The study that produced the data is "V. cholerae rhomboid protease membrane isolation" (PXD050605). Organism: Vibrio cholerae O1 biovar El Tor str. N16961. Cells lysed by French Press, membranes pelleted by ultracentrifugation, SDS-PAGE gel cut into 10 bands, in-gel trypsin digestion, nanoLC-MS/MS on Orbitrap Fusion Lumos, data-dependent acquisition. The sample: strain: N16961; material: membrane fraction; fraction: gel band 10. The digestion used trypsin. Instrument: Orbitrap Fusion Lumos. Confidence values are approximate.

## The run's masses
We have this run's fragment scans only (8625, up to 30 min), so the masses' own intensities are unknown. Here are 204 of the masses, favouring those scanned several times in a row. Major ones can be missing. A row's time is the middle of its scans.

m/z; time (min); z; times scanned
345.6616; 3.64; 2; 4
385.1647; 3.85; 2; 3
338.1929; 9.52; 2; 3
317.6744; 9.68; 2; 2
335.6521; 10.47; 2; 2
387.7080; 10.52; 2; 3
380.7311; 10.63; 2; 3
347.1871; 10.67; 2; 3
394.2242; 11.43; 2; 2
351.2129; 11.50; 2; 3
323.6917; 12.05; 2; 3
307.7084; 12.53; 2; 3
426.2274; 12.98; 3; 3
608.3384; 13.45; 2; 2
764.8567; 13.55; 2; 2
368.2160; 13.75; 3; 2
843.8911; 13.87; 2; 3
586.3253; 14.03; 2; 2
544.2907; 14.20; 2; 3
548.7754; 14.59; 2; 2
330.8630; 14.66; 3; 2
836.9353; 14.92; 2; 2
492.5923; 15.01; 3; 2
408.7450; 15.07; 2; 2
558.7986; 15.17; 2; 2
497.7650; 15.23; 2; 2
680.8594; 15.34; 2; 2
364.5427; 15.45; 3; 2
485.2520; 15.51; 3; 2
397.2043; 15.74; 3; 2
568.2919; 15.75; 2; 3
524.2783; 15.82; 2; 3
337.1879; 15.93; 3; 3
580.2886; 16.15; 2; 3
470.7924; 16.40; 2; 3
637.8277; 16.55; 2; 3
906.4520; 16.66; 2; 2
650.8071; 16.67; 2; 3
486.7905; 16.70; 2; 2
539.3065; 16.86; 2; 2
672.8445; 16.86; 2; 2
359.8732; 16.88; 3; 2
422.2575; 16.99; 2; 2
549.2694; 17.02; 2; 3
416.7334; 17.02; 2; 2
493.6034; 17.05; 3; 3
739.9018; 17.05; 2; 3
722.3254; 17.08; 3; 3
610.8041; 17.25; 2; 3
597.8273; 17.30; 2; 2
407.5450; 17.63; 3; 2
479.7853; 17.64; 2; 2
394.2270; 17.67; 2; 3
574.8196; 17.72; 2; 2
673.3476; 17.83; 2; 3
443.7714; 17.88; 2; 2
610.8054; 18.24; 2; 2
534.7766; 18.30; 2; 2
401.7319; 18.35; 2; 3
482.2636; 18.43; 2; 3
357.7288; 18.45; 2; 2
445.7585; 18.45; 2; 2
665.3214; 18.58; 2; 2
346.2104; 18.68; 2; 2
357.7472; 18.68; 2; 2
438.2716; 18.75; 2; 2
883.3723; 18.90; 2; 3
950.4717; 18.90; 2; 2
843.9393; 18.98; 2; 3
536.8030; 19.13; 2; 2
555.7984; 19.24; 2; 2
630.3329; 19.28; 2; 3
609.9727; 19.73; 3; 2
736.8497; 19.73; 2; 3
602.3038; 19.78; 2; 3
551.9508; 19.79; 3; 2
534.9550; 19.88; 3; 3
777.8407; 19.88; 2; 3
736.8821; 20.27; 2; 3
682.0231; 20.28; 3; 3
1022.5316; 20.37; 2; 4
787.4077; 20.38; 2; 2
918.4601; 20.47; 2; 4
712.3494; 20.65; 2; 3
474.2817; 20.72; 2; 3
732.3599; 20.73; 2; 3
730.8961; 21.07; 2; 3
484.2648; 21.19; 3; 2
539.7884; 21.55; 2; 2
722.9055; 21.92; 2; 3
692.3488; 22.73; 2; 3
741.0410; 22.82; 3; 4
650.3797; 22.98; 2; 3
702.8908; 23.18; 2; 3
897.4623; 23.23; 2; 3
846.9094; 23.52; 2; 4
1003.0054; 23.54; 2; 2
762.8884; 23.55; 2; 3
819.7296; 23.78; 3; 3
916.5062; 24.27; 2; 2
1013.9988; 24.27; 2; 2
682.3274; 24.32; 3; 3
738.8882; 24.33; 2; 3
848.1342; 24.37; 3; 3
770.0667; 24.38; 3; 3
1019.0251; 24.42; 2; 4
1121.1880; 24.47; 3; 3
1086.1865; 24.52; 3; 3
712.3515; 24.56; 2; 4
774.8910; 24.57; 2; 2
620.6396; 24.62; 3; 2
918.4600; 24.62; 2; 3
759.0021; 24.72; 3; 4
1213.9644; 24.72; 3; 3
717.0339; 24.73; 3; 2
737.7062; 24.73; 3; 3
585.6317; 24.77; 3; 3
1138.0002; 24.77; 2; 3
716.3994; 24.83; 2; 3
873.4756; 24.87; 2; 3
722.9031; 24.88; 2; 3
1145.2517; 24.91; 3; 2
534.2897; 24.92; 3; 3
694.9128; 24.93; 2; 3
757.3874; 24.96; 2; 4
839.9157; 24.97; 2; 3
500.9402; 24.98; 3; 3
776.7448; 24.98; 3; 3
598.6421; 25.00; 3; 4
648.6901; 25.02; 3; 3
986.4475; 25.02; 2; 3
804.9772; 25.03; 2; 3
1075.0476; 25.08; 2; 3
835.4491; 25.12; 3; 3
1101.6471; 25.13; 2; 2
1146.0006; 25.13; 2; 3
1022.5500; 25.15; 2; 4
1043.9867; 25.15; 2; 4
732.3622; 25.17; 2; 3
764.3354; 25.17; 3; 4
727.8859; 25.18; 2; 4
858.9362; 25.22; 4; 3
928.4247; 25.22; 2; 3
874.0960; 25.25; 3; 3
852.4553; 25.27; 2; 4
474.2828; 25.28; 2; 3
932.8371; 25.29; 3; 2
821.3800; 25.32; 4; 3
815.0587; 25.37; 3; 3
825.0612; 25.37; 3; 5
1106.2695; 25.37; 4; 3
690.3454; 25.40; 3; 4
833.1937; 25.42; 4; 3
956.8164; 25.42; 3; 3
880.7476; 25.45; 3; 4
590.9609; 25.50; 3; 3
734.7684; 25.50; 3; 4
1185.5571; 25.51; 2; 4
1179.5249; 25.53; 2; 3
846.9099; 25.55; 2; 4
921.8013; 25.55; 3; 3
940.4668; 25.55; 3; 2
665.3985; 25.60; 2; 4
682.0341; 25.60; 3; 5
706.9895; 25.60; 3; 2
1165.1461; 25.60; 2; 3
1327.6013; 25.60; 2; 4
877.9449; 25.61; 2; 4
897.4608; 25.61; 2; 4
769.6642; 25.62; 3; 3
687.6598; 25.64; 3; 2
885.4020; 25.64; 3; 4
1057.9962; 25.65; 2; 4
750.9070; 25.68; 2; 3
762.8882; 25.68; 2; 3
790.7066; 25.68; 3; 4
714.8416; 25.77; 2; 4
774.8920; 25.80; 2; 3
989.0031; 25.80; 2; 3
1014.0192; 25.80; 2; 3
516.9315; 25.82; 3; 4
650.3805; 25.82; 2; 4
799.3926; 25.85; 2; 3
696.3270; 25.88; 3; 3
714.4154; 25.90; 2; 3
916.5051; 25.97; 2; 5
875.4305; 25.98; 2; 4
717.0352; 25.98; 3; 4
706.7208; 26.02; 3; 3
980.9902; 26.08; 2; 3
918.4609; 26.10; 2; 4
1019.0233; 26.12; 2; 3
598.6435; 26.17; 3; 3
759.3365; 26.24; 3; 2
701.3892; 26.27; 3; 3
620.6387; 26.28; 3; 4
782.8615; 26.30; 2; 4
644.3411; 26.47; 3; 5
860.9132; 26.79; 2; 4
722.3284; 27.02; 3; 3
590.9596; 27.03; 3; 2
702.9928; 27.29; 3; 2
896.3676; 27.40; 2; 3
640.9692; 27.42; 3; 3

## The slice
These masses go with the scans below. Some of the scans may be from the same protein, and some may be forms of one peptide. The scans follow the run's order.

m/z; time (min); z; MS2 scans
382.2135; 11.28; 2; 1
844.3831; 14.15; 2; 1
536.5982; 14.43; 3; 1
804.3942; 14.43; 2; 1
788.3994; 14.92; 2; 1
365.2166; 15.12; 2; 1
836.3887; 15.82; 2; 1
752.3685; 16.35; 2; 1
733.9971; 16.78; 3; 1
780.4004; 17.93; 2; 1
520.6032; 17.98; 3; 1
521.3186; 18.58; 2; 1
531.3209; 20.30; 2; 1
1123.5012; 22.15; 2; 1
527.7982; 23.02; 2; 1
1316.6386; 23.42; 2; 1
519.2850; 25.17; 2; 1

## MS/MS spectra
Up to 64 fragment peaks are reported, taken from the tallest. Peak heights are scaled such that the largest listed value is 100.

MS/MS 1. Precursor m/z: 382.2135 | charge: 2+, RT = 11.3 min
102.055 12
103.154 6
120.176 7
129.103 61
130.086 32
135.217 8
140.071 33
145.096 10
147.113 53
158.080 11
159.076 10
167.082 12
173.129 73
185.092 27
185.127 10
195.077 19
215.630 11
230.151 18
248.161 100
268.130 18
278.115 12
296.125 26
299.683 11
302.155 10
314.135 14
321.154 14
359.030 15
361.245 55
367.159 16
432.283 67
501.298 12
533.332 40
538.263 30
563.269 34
Matched peaks: {"y(1) +K": 147.113, "y(2) +T": 248.161, "y(3) +L": 361.245, "y(4) +A": 432.283, "y(5) +T": 533.332, "y(1)-H2O": 129.103, "y(1)-NH3": 130.086, "y(2)-H2O": 230.151, "b(3)-H2O": 314.135, "a(1)": 102.055, "int AL": 185.127}
Proposed peptides:
1. ETTALTK, firm
From: Flagellin D (flaD, P0C6C6) (or a close relative)

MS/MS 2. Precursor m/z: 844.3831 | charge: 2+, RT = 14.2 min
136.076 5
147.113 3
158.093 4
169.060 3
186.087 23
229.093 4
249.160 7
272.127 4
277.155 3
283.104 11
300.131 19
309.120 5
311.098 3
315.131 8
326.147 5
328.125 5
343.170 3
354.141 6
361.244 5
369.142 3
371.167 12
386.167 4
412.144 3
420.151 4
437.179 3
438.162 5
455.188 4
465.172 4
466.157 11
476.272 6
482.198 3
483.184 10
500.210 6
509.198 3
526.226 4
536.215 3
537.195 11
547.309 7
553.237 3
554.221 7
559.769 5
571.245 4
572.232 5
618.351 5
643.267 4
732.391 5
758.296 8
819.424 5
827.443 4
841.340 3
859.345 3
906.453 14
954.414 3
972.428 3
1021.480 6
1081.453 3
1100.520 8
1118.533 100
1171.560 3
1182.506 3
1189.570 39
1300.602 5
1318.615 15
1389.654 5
Matched peaks: -
Proposed peptides: not identified

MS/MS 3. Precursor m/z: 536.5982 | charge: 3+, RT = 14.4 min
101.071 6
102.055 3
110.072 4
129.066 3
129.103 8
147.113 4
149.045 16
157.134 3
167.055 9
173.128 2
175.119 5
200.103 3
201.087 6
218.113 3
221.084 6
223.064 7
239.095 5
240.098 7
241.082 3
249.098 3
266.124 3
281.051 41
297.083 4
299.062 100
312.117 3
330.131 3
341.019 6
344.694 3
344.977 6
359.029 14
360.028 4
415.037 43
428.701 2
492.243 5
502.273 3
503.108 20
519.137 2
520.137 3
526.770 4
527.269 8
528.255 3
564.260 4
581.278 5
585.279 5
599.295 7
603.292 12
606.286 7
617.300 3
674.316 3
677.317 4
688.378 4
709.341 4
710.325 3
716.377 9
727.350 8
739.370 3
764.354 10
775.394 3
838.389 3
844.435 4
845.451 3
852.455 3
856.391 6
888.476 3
Matched peaks: {"y(1) +K": 147.113, "y(4)++ +SNS": 218.113, "y(5) +G": 492.243, "y(6) +N": 606.286, "y(7) +A": 677.317, "y(8) +S": 764.354, "b(5)": 603.292, "b(6) +L": 716.377, "b(7) +Q": 844.435, "y(1)-H2O": 129.103, "b(5)-H2O": 585.279, "a(6)": 688.378, "immonium Q": 101.071}
Proposed peptides:
1. MRDLSLQSANGSNSK, good
From: Flagellin D (flaD, P0C6C6) (or a close relative)

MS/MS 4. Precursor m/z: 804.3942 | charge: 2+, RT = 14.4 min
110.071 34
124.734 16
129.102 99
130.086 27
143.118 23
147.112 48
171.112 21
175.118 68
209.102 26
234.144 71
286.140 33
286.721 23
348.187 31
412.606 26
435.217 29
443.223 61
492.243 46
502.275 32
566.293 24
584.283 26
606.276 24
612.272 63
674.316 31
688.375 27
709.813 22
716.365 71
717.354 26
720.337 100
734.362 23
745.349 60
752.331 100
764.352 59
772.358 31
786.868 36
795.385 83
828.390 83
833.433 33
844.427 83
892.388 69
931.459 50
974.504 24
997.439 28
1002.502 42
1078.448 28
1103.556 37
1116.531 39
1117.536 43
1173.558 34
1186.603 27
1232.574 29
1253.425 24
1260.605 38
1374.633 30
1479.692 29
The same neutral mass as scan 3, in a different charge state and at about the same time. The peaks in common include scan 3's b(6), b(7), y(1), y(5), y(6) and y(8).
Matched peaks: {"y(1) +K": 147.112, "y(2) +S": 234.144, "y(3) +N": 348.187, "y(4) +S": 435.217, "y(5) +G": 492.243, "y(6) +N": 606.276, "y(8) +SA": 764.352, "b(6)": 716.365, "b(7) +Q": 844.427, "b(8) +S": 931.459, "b(9) +A": 1002.502, "b(10) +N": 1116.531, "b(11) +G": 1173.558, "b(12) +S": 1260.605, "b(13) +N": 1374.633, "y(1)-H2O": 129.102, "y(1)-NH3": 130.086, "a(6)": 688.375, "a(9)": 974.504, "prec-H2O++": 795.385, "b(10) isotope": 1117.536}
Proposed peptides:
1. MRDLSLQSANGSNSK, firm
From: Flagellin D (flaD, P0C6C6) (or a close relative)

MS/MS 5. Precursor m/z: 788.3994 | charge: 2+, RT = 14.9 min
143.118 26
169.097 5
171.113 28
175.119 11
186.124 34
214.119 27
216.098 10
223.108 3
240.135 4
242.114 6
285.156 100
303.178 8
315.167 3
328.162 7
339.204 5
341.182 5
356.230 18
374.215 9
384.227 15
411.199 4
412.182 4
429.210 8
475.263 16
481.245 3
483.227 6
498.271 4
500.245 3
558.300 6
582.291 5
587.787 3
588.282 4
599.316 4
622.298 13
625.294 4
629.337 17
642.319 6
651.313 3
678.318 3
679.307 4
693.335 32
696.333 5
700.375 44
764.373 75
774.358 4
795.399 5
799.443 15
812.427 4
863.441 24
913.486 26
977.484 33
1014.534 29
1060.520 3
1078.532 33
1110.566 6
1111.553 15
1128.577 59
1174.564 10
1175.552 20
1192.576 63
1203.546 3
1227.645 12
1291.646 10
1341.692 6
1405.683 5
Matched peaks: {"y(1) +R": 175.119, "y(2) +Q": 303.178, "y(3) +A": 374.215, "y(4) +T": 475.263, "y(5) +M[Oxidation]": 622.298, "y(6) +A": 693.335, "y(7) +A": 764.373, "y(8) +V": 863.441, "y(9) +N": 977.484, "y(10) +T": 1078.532, "y(11) +N": 1192.576, "y(12) +V": 1291.646, "y(13) +N": 1405.683, "b(2) +AV": 171.113, "b(3) +N": 285.156, "b(4) +V": 384.227, "b(5) +N": 498.271, "b(6) +T": 599.316, "b(8) +NV": 812.427, "y(5)-CH4SO": 558.300, "y(6)-CH4SO": 629.337, "y(7)-CH4SO": 700.375, "y(8)-CH4SO": 799.443, "y(9)-CH4SO": 913.486, "y(10)-CH4SO": 1014.534, "y(10)-H2O": 1060.520, "y(11)-CH4SO": 1128.577, "y(11)-H2O": 1174.564, "y(11)-NH3": 1175.552, "y(11)-H2O++": 587.787, "y(11)-NH3++": 588.282, "y(12)-CH4SO": 1227.645, "y(13)-CH4SO": 1341.692, "b(5)-NH3": 481.245, "b(6)-NH3": 582.291, "b(7)-NH3": 696.333, "b(8)-NH3": 795.399, "a(2)": 143.118, "a(4)": 356.230, "int VN-CO": 186.124, "int VN": 214.119, "int NT": 216.098, "int VNT": 315.167, "int NVN": 328.162, "int NVNT": 429.210}
Proposed peptides:
1. AVNVNTNVAAM[Oxidation]TAQR, firm
From: Flagellin D (flaD, P0C6C6)

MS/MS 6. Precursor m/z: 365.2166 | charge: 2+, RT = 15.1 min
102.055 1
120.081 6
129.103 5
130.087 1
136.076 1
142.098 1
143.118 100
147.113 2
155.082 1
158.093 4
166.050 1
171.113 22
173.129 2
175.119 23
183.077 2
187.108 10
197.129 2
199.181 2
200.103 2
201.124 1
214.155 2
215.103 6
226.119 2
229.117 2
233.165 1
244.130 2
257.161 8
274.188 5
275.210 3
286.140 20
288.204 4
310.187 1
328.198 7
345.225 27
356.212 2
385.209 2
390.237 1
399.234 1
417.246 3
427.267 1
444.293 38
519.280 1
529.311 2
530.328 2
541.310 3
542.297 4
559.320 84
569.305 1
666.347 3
Matched peaks: {"y(1) +R": 175.119, "y(2) +V": 274.188, "y(3) +A": 345.225, "y(4) +V": 444.293, "y(5) +D": 559.320, "b(2) +GL": 171.113, "b(3) +D": 286.140, "b(4) +V": 385.209, "y(1)-NH3": 158.093, "y(2)-NH3": 257.161, "y(3)-NH3": 328.198, "y(4)-NH3": 427.267, "y(5)-H2O": 541.310, "y(5)-NH3": 542.297, "a(2)": 143.118, "prec-H2O++": 356.212, "int DV-CO": 187.108, "int LD-CO": 201.124, "int DV": 215.103, "int LD": 229.117}
Proposed peptides:
1. GLDVAVR, good
From: Flagellin D (flaD, P0C6C6)

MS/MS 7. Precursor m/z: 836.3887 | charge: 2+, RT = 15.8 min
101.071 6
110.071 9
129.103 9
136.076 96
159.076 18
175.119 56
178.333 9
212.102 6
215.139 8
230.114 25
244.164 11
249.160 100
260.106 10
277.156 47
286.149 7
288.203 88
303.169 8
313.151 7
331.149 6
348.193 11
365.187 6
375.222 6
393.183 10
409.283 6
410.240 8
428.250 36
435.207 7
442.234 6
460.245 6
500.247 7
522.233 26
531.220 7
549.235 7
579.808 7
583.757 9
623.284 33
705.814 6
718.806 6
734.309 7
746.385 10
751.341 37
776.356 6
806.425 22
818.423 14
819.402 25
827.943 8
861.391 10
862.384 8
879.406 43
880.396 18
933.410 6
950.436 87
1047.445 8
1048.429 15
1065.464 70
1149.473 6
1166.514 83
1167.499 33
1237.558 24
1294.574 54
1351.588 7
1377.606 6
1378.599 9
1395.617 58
Matched peaks: {"y(1) +R": 175.119, "y(3) +ME": 435.207, "y(4) +S": 522.233, "y(5) +T": 623.284, "y(6) +Q": 751.341, "y(7) +Q": 879.406, "y(8) +A": 950.436, "y(9) +N[Deamidated]": 1065.464, "y(10) +T": 1166.514, "y(10)++": 583.757, "y(12) +GA": 1294.574, "y(13) +T": 1395.617, "b(2) +YL": 277.156, "b(12)": 1237.558, "y(2)-H2O": 286.149, "y(6)-NH3": 734.309, "y(7)-H2O": 861.391, "y(7)-NH3": 862.384, "y(8)-NH3": 933.410, "y(9)-H2O": 1047.445, "y(9)-NH3": 1048.429, "y(10)-NH3": 1149.473, "y(13)-H2O": 1377.606, "y(13)-NH3": 1378.599, "b(8)-NH3": 776.356, "b(13)-NH3": 1351.588, "a(2)": 249.160, "int TG": 159.076, "int QT-H2O": 212.102, "int LT": 215.139, "int QT": 230.114, "immonium Q": 101.071, "immonium Y": 136.076}
Proposed peptides:
1. YLTGATN[Deamidated]AQQTSMER, firm
From: Flagellin D (flaD, P0C6C6)

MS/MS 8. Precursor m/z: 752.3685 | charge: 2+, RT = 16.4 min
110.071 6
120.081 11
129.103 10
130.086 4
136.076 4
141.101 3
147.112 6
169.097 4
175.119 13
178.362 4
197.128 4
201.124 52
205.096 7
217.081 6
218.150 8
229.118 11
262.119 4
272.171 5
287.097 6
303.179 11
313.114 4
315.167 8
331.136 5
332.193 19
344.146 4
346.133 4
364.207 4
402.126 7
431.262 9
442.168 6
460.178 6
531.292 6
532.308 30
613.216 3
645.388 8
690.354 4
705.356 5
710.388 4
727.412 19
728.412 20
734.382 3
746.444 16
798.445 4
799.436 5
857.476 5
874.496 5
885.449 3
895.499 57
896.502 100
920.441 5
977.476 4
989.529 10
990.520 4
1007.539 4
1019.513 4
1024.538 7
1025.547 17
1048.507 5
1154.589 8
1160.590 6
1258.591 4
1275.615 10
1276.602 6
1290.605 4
Matched peaks: {"y(1) +K": 147.112, "y(2) +A": 218.150, "y(3) +N": 332.193, "y(4) +V": 431.262, "y(5) +T": 532.308, "y(6) +I": 645.388, "y(7) +T": 746.444, "y(8) +Q": 874.496, "y(9) +D": 989.529, "y(11) +GN": 1160.590, "y(12) +D": 1275.615, "b(2) +DI": 229.118, "b(3) +D": 344.146, "y(1)-H2O": 129.103, "y(1)-NH3": 130.086, "y(3)-NH3": 315.167, "y(8)-NH3": 857.476, "y(12)-NH3": 1258.591, "b(6)-NH3": 613.216, "a(2)": 201.124, "int DGN": 287.097, "int DGND": 402.126}
Proposed peptides:
1. DIDGNDQTITVNAK, firm
From: Flagellin D (flaD, P0C6C6)

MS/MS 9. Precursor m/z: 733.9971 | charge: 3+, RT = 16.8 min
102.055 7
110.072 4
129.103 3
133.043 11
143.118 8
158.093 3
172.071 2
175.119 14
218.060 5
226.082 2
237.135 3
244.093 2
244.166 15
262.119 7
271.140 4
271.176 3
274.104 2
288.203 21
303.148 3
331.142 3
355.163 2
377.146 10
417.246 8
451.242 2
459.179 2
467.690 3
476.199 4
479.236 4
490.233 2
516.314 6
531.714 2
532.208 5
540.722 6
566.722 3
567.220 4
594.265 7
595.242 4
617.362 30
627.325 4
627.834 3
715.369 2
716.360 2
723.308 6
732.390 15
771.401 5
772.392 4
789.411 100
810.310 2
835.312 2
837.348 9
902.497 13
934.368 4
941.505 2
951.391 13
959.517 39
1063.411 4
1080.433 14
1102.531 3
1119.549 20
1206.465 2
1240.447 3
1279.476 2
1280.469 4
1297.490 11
Matched peaks: -
Proposed peptides: no confident match

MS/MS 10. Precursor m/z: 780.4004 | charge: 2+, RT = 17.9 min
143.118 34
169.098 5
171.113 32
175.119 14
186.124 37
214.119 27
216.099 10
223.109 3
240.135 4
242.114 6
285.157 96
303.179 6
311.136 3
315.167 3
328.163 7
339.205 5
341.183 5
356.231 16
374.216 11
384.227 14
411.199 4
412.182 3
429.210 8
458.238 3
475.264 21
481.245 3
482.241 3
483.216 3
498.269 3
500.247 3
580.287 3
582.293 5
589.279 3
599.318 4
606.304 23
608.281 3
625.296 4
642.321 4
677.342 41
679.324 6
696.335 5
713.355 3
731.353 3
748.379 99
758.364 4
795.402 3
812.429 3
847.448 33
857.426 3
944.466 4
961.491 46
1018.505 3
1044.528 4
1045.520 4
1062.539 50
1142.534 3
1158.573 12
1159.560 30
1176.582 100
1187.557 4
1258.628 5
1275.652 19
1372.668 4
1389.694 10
Relative to scan 5, the neutral mass is about 16.00 Da lighter. Recurring here: that scan's b(4), b(5), b(6), b(8), y(1), y(2), y(3) and y(4). Shifted by that mass: that scan's y(5) to 606.304, y(6) to 677.342, y(7) to 748.379, y(8) to 847.448, y(9) to 961.491.
Matched peaks: {"y(1) +R": 175.119, "y(2) +Q": 303.179, "y(3) +A": 374.216, "y(4) +T": 475.264, "y(5) +M": 606.304, "y(6) +A": 677.342, "y(7) +A": 748.379, "y(8) +V": 847.448, "y(9) +N": 961.491, "y(9)++": 481.245, "y(10) +T": 1062.539, "y(11) +N": 1176.582, "y(12) +V": 1275.652, "y(13) +N": 1389.694, "b(2) +AV": 171.113, "b(3) +N": 285.157, "b(4) +V": 384.227, "b(5) +N": 498.269, "b(6) +T": 599.318, "b(7) +N": 713.355, "b(8) +V": 812.429, "y(4)-NH3": 458.238, "y(5)-NH3": 589.279, "y(7)-NH3": 731.353, "y(9)-NH3": 944.466, "y(10)-H2O": 1044.528, "y(10)-NH3": 1045.520, "y(11)-H2O": 1158.573, "y(11)-NH3": 1159.560, "y(11)-NH3++": 580.287, "y(12)-NH3": 1258.628, "y(13)-NH3": 1372.668, "b(6)-NH3": 582.293, "b(7)-NH3": 696.335, "b(8)-NH3": 795.402, "a(2)": 143.118, "a(4)": 356.231, "int VN-CO": 186.124, "int VN": 214.119, "int NT": 216.099, "int VNT": 315.167, "int NVN": 328.163, "int NVNT": 429.210}
Proposed peptides:
1. AVNVNTNVAAMTAQR, firm
From: Flagellin D (flaD, P0C6C6)

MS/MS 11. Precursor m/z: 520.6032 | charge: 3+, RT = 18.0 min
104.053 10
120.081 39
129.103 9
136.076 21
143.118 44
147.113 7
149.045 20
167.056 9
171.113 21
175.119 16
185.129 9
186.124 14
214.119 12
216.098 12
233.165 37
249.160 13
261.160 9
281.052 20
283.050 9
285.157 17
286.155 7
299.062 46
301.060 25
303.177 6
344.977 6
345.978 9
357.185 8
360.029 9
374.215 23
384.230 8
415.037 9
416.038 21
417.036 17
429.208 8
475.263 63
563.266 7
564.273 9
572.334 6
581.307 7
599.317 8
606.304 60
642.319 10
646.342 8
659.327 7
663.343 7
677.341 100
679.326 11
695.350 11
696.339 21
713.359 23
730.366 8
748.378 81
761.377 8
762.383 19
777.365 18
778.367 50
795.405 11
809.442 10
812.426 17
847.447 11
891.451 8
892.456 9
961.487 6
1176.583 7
The same neutral mass as scan 10, in a different charge state and at about the same time. Shared peaks include that scan's y(3), y(4), y(5), y(6), y(7), y(8), y(9) and y(11).
Matched peaks: {"y(1) +R": 175.119, "y(2) +Q": 303.177, "y(3) +A": 374.215, "y(4) +T": 475.263, "y(5) +M": 606.304, "y(6) +A": 677.341, "y(7) +A": 748.378, "y(8) +V": 847.447, "y(9) +N": 961.487, "y(11) +NT": 1176.583, "y(13)++ +NV": 695.350, "b(2) +AV": 171.113, "b(3) +N": 285.157, "b(6) +VNT": 599.317, "b(7) +N": 713.359, "b(8) +V": 812.426, "y(3)-NH3": 357.185, "y(6)-H2O": 659.327, "y(7)-H2O": 730.366, "b(6)-H2O": 581.307, "b(7)-NH3": 696.339, "b(8)-NH3": 795.405, "a(2)": 143.118, "int VN-CO": 186.124, "int VN": 214.119, "int NT": 216.098, "int NVNT": 429.208, "immonium M": 104.053}
Proposed peptides:
1. AVNVNTNVAAMTAQR, firm
From: Flagellin D (flaD, P0C6C6)

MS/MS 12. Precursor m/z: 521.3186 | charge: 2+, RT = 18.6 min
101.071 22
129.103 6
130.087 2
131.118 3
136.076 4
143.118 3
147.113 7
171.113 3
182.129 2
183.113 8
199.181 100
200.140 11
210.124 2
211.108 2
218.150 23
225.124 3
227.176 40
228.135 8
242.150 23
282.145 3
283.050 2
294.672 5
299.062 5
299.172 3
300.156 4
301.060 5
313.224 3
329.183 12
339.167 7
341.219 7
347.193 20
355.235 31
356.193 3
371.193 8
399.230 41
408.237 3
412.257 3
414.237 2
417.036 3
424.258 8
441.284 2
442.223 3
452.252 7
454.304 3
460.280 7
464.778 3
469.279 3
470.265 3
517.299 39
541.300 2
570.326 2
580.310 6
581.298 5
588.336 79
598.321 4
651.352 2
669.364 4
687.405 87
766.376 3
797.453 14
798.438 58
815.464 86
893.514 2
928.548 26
Matched peaks: {"y(1) +K": 147.113, "y(2) +A": 218.150, "y(3) +E": 347.193, "y(4) +I": 460.280, "y(5) +G": 517.299, "y(6) +A": 588.336, "y(6)++": 294.672, "y(7) +V": 687.405, "y(8) +Q": 815.464, "y(8)++": 408.237, "y(9) +L": 928.548, "y(9)++": 464.778, "b(2) +IL": 227.176, "b(3) +Q": 355.235, "b(4) +V": 454.304, "y(1)-H2O": 129.103, "y(1)-NH3": 130.087, "y(2)-H2O": 200.140, "y(3)-H2O": 329.183, "y(6)-H2O": 570.326, "y(8)-H2O": 797.453, "y(8)-NH3": 798.438, "y(8)-H2O++": 399.230, "a(2)": 199.181, "int VA-CO": 143.118, "int VA": 171.113, "int QV": 228.135, "int LQ": 242.150, "int GIE-H2O": 282.145, "int QVA": 299.172, "int GIE": 300.156, "int LQV": 341.219, "int QVAG": 356.193, "int AGIE": 371.193, "int LQVA": 412.257, "immonium Q": 101.071}
Proposed peptides:
1. ILQVAGIEAK, firm
From: Na(+)-translocating NADH-quinone reductase subunit C (nqrC, P0C6E0)

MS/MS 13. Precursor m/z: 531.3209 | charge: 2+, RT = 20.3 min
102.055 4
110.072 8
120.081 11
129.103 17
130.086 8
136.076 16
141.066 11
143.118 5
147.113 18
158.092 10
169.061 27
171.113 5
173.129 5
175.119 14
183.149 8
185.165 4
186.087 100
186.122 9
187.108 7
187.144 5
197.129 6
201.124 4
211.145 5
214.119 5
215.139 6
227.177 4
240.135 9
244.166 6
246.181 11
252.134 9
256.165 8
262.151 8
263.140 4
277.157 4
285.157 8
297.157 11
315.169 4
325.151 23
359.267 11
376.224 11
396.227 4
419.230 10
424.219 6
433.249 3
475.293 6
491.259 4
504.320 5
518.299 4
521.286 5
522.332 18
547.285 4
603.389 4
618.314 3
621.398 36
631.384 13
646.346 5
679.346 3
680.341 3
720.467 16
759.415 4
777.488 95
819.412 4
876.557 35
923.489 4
Matched peaks: {"y(1) +K": 147.113, "y(2) +V": 246.181, "y(3) +L": 359.267, "y(4) +Y": 522.332, "y(5) +V": 621.398, "y(6) +V": 720.467, "y(7) +G": 777.488, "y(8) +V": 876.557, "b(2) +AN": 186.087, "b(3) +V": 285.157, "y(1)-H2O": 129.103, "y(1)-NH3": 130.086, "y(4)-H2O": 504.320, "b(2)-NH3": 169.061, "b(4)-NH3": 325.151, "b(5)-NH3": 424.219, "a(2)": 158.092, "int NV-CO": 186.122, "int NV": 214.119, "int VGV": 256.165, "int VY": 263.140, "int YL": 277.157, "int VYL": 376.224, "int GVVY": 419.230, "int VVYL": 475.293, "immonium Y": 136.076}
Proposed peptides:
1. ANVGVVYLVK, firm
From: Na(+)-translocating NADH-quinone reductase subunit C (nqrC, P0C6E0)

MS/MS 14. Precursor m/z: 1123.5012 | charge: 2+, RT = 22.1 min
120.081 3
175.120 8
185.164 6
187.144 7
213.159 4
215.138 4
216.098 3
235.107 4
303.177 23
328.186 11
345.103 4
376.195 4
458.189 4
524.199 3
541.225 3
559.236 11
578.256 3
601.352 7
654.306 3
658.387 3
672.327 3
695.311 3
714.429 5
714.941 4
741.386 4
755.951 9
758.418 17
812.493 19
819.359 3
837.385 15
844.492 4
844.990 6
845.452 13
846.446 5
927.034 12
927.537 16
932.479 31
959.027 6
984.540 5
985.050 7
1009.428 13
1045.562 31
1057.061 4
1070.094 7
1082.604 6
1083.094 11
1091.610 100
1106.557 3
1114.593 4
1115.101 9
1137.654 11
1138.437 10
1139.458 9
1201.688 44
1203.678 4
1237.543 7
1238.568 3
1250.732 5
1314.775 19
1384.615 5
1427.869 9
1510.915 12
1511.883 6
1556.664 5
Matched peaks: {"y(1) +R": 175.120, "y(2) +Q": 303.177, "y(5) +NYD": 695.311, "y(7) +AA": 837.385, "y(9) +GD": 1009.428, "y(11) +VE": 1237.543, "y(12) +F": 1384.615, "y(14) +GD": 1556.664, "b(2) +LV": 213.159, "b(3) +D": 328.186, "b(6)-H2O": 672.327, "a(2)": 185.164, "immonium F": 120.081}
Proposed peptides:
1. LVDFNTGDFVEGDAANYDQR, firm
From: Na(+)-translocating NADH-quinone reductase subunit C (nqrC, P0C6E0)

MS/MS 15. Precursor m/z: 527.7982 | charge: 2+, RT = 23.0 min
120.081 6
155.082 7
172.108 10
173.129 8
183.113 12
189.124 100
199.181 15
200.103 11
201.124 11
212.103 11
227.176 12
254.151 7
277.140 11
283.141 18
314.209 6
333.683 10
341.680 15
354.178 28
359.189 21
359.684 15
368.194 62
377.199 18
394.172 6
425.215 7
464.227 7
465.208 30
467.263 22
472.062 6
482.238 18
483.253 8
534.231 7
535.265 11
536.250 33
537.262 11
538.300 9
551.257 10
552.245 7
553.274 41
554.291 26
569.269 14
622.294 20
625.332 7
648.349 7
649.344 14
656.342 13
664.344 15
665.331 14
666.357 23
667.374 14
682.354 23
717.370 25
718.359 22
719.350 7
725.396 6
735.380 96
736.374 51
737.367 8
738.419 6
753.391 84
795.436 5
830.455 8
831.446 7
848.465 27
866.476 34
Matched peaks: {"y(2) +LG": 189.124, "b(2) +QA": 200.103, "b(5) +PNA": 482.238, "b(6) +A": 553.274, "b(7) +L": 666.357, "b(8) +S": 753.391, "b(9) +L": 866.476, "b(4)-NH3": 394.172, "b(5)-H2O": 464.227, "b(5)-NH3": 465.208, "b(6)-H2O": 535.265, "b(6)-NH3": 536.250, "b(7)-H2O": 648.349, "b(8)-H2O": 735.380, "b(9)-H2O": 848.465, "a(2)": 172.108, "a(8)": 725.396, "int LS-CO": 173.129, "int LS-H2O": 183.113, "int LL-CO": 199.181, "int LS": 201.124, "int PN": 212.103, "int LL": 227.176, "int APN": 283.141, "int LSL": 314.209, "int APNA": 354.178, "int PNAAL": 467.263, "int PNAALS": 554.291}
Proposed peptides:
1. QAPNAALSLLG, firm
From: Flagellin D (flaD, P0C6C6)

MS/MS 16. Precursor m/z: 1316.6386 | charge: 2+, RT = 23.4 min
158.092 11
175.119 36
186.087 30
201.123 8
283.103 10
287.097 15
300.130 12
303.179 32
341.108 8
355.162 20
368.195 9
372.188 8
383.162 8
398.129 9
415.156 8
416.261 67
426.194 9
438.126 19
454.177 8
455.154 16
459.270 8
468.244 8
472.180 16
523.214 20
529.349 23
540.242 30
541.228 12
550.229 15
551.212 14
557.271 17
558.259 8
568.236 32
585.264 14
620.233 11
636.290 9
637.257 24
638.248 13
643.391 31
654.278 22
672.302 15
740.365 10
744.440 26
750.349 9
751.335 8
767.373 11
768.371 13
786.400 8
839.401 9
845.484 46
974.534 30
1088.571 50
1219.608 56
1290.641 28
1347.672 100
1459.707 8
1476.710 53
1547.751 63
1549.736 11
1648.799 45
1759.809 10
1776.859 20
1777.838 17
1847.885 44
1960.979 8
Matched peaks: {"y(1) +R": 175.119, "y(2) +Q": 303.179, "y(3) +L": 416.261, "y(4) +I": 529.349, "y(5) +N": 643.391, "y(6) +T": 744.440, "y(7) +T": 845.484, "y(8) +E": 974.534, "y(9) +N": 1088.571, "y(10) +M": 1219.608, "y(11) +A": 1290.641, "y(12) +G": 1347.672, "y(13) +E": 1476.710, "y(14) +A": 1547.751, "y(15) +T": 1648.799, "y(16) +Q": 1776.859, "y(17) +A": 1847.885, "y(18) +I": 1960.979, "b(2) +NA": 186.087, "b(3) +N": 300.130, "b(4) +D": 415.156, "b(5) +G": 472.180, "b(6) +I": 585.264, "b(7) +S": 672.302, "b(3)-NH3": 283.103, "b(4)-NH3": 398.129, "b(5)-NH3": 455.154, "b(6)-NH3": 568.236, "b(7)-H2O": 654.278, "b(8)-H2O": 767.373, "b(9)-NH3": 839.401, "a(2)": 158.092, "a(6)": 557.271, "int IS": 201.123, "int NDG": 287.097, "int AQTA": 372.188}
Proposed peptides:
1. NANDGISIAQTAEGAMNETTNILQR, firm
From: Flagellin D (flaD, P0C6C6) (or a close relative)

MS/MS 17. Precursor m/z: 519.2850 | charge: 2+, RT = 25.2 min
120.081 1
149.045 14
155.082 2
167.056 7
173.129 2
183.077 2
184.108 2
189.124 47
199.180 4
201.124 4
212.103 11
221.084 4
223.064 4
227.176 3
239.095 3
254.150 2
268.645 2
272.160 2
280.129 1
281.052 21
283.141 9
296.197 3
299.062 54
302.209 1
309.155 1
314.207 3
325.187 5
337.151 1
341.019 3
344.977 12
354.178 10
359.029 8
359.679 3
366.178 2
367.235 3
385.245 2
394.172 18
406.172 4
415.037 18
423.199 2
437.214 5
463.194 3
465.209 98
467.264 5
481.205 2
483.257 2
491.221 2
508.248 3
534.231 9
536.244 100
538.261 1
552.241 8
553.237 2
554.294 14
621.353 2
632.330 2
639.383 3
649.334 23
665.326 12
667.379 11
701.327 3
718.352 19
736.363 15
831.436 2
Relative to scan 15, this peptide measures about 17.03 Da lighter. Recurring here: that scan's y(2). Moved by the same mass: scan 15's b(2) to 183.077, b(5) to 465.209, b(6) to 536.244, b(7) to 649.334, b(8) to 736.363.
Matched peaks: {"y(2) +LG": 189.124, "y(3) +L": 302.209, "b(2) +[Gln->pyro-Glu]-QA": 183.077, "b(3) +P": 280.129, "b(4) +N": 394.172, "b(5) +A": 465.209, "b(6) +A": 536.244, "b(7) +L": 649.334, "b(8) +S": 736.363, "b(8)-H2O": 718.352, "b(9)-H2O": 831.436, "a(2)": 155.082, "a(4)": 366.178, "a(5)": 437.214, "a(6)": 508.248, "int LS-CO": 173.129, "int PN-CO": 184.108, "int LL-CO": 199.180, "int LS": 201.124, "int PN": 212.103, "int LL": 227.176, "int ALS-H2O": 254.150, "int ALS": 272.160, "int APN": 283.141, "int LSL-H2O": 296.197, "int LSL": 314.207, "int APNA": 354.178, "int ALSL": 385.245, "int PNAAL": 467.264, "int PNAALS": 554.294}
Proposed peptides:
1. [Gln->pyro-Glu]-QAPNAALSLLG, firm
From: Flagellin D (flaD, P0C6C6)

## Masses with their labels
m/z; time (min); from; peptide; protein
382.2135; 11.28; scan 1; ETTALTK; flaD (or a close relative)
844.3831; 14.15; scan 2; unknown; -
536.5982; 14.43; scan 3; MRDLSLQSANGSNSK; flaD (or a close relative)
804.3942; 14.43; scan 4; MRDLSLQSANGSNSK; flaD (or a close relative)
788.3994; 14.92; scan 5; AVNVNTNVAAM[Oxidation]TAQR; flaD
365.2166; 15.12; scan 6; GLDVAVR; flaD
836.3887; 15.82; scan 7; YLTGATN[Deamidated]AQQTSMER; flaD
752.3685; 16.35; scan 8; DIDGNDQTITVNAK; flaD
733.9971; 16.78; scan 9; unknown; -
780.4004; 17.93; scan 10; AVNVNTNVAAMTAQR; flaD
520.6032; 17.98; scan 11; AVNVNTNVAAMTAQR; flaD
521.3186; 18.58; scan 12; ILQVAGIEAK; nqrC
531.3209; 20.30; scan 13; ANVGVVYLVK; nqrC
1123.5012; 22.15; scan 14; LVDFNTGDFVEGDAANYDQR; nqrC
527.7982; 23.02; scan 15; QAPNAALSLLG; flaD
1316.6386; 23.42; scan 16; NANDGISIAQTAEGAMNETTNILQR; flaD (or a close relative)
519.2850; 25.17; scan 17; [Gln->pyro-Glu]-QAPNAALSLLG; flaD

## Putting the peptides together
- Scans 1, 3, 4, 5, 6, 7, 8, 10, 11, 15, 16 and 17: 8 peptides of Flagellin D (flaD, P0C6C6). These scans cover residues 2-31, 60-106, 201-214, 344-350 and 367-377 of its 377 residues. 3 of the peptides could also come from a close relative.
- Scans 12, 13 and 14: 3 peptides of Na(+)-translocating NADH-quinone reductase subunit C (nqrC, P0C6E0). These scans cover residues 49-58, 75-94 and 119-128 of its 257 residues.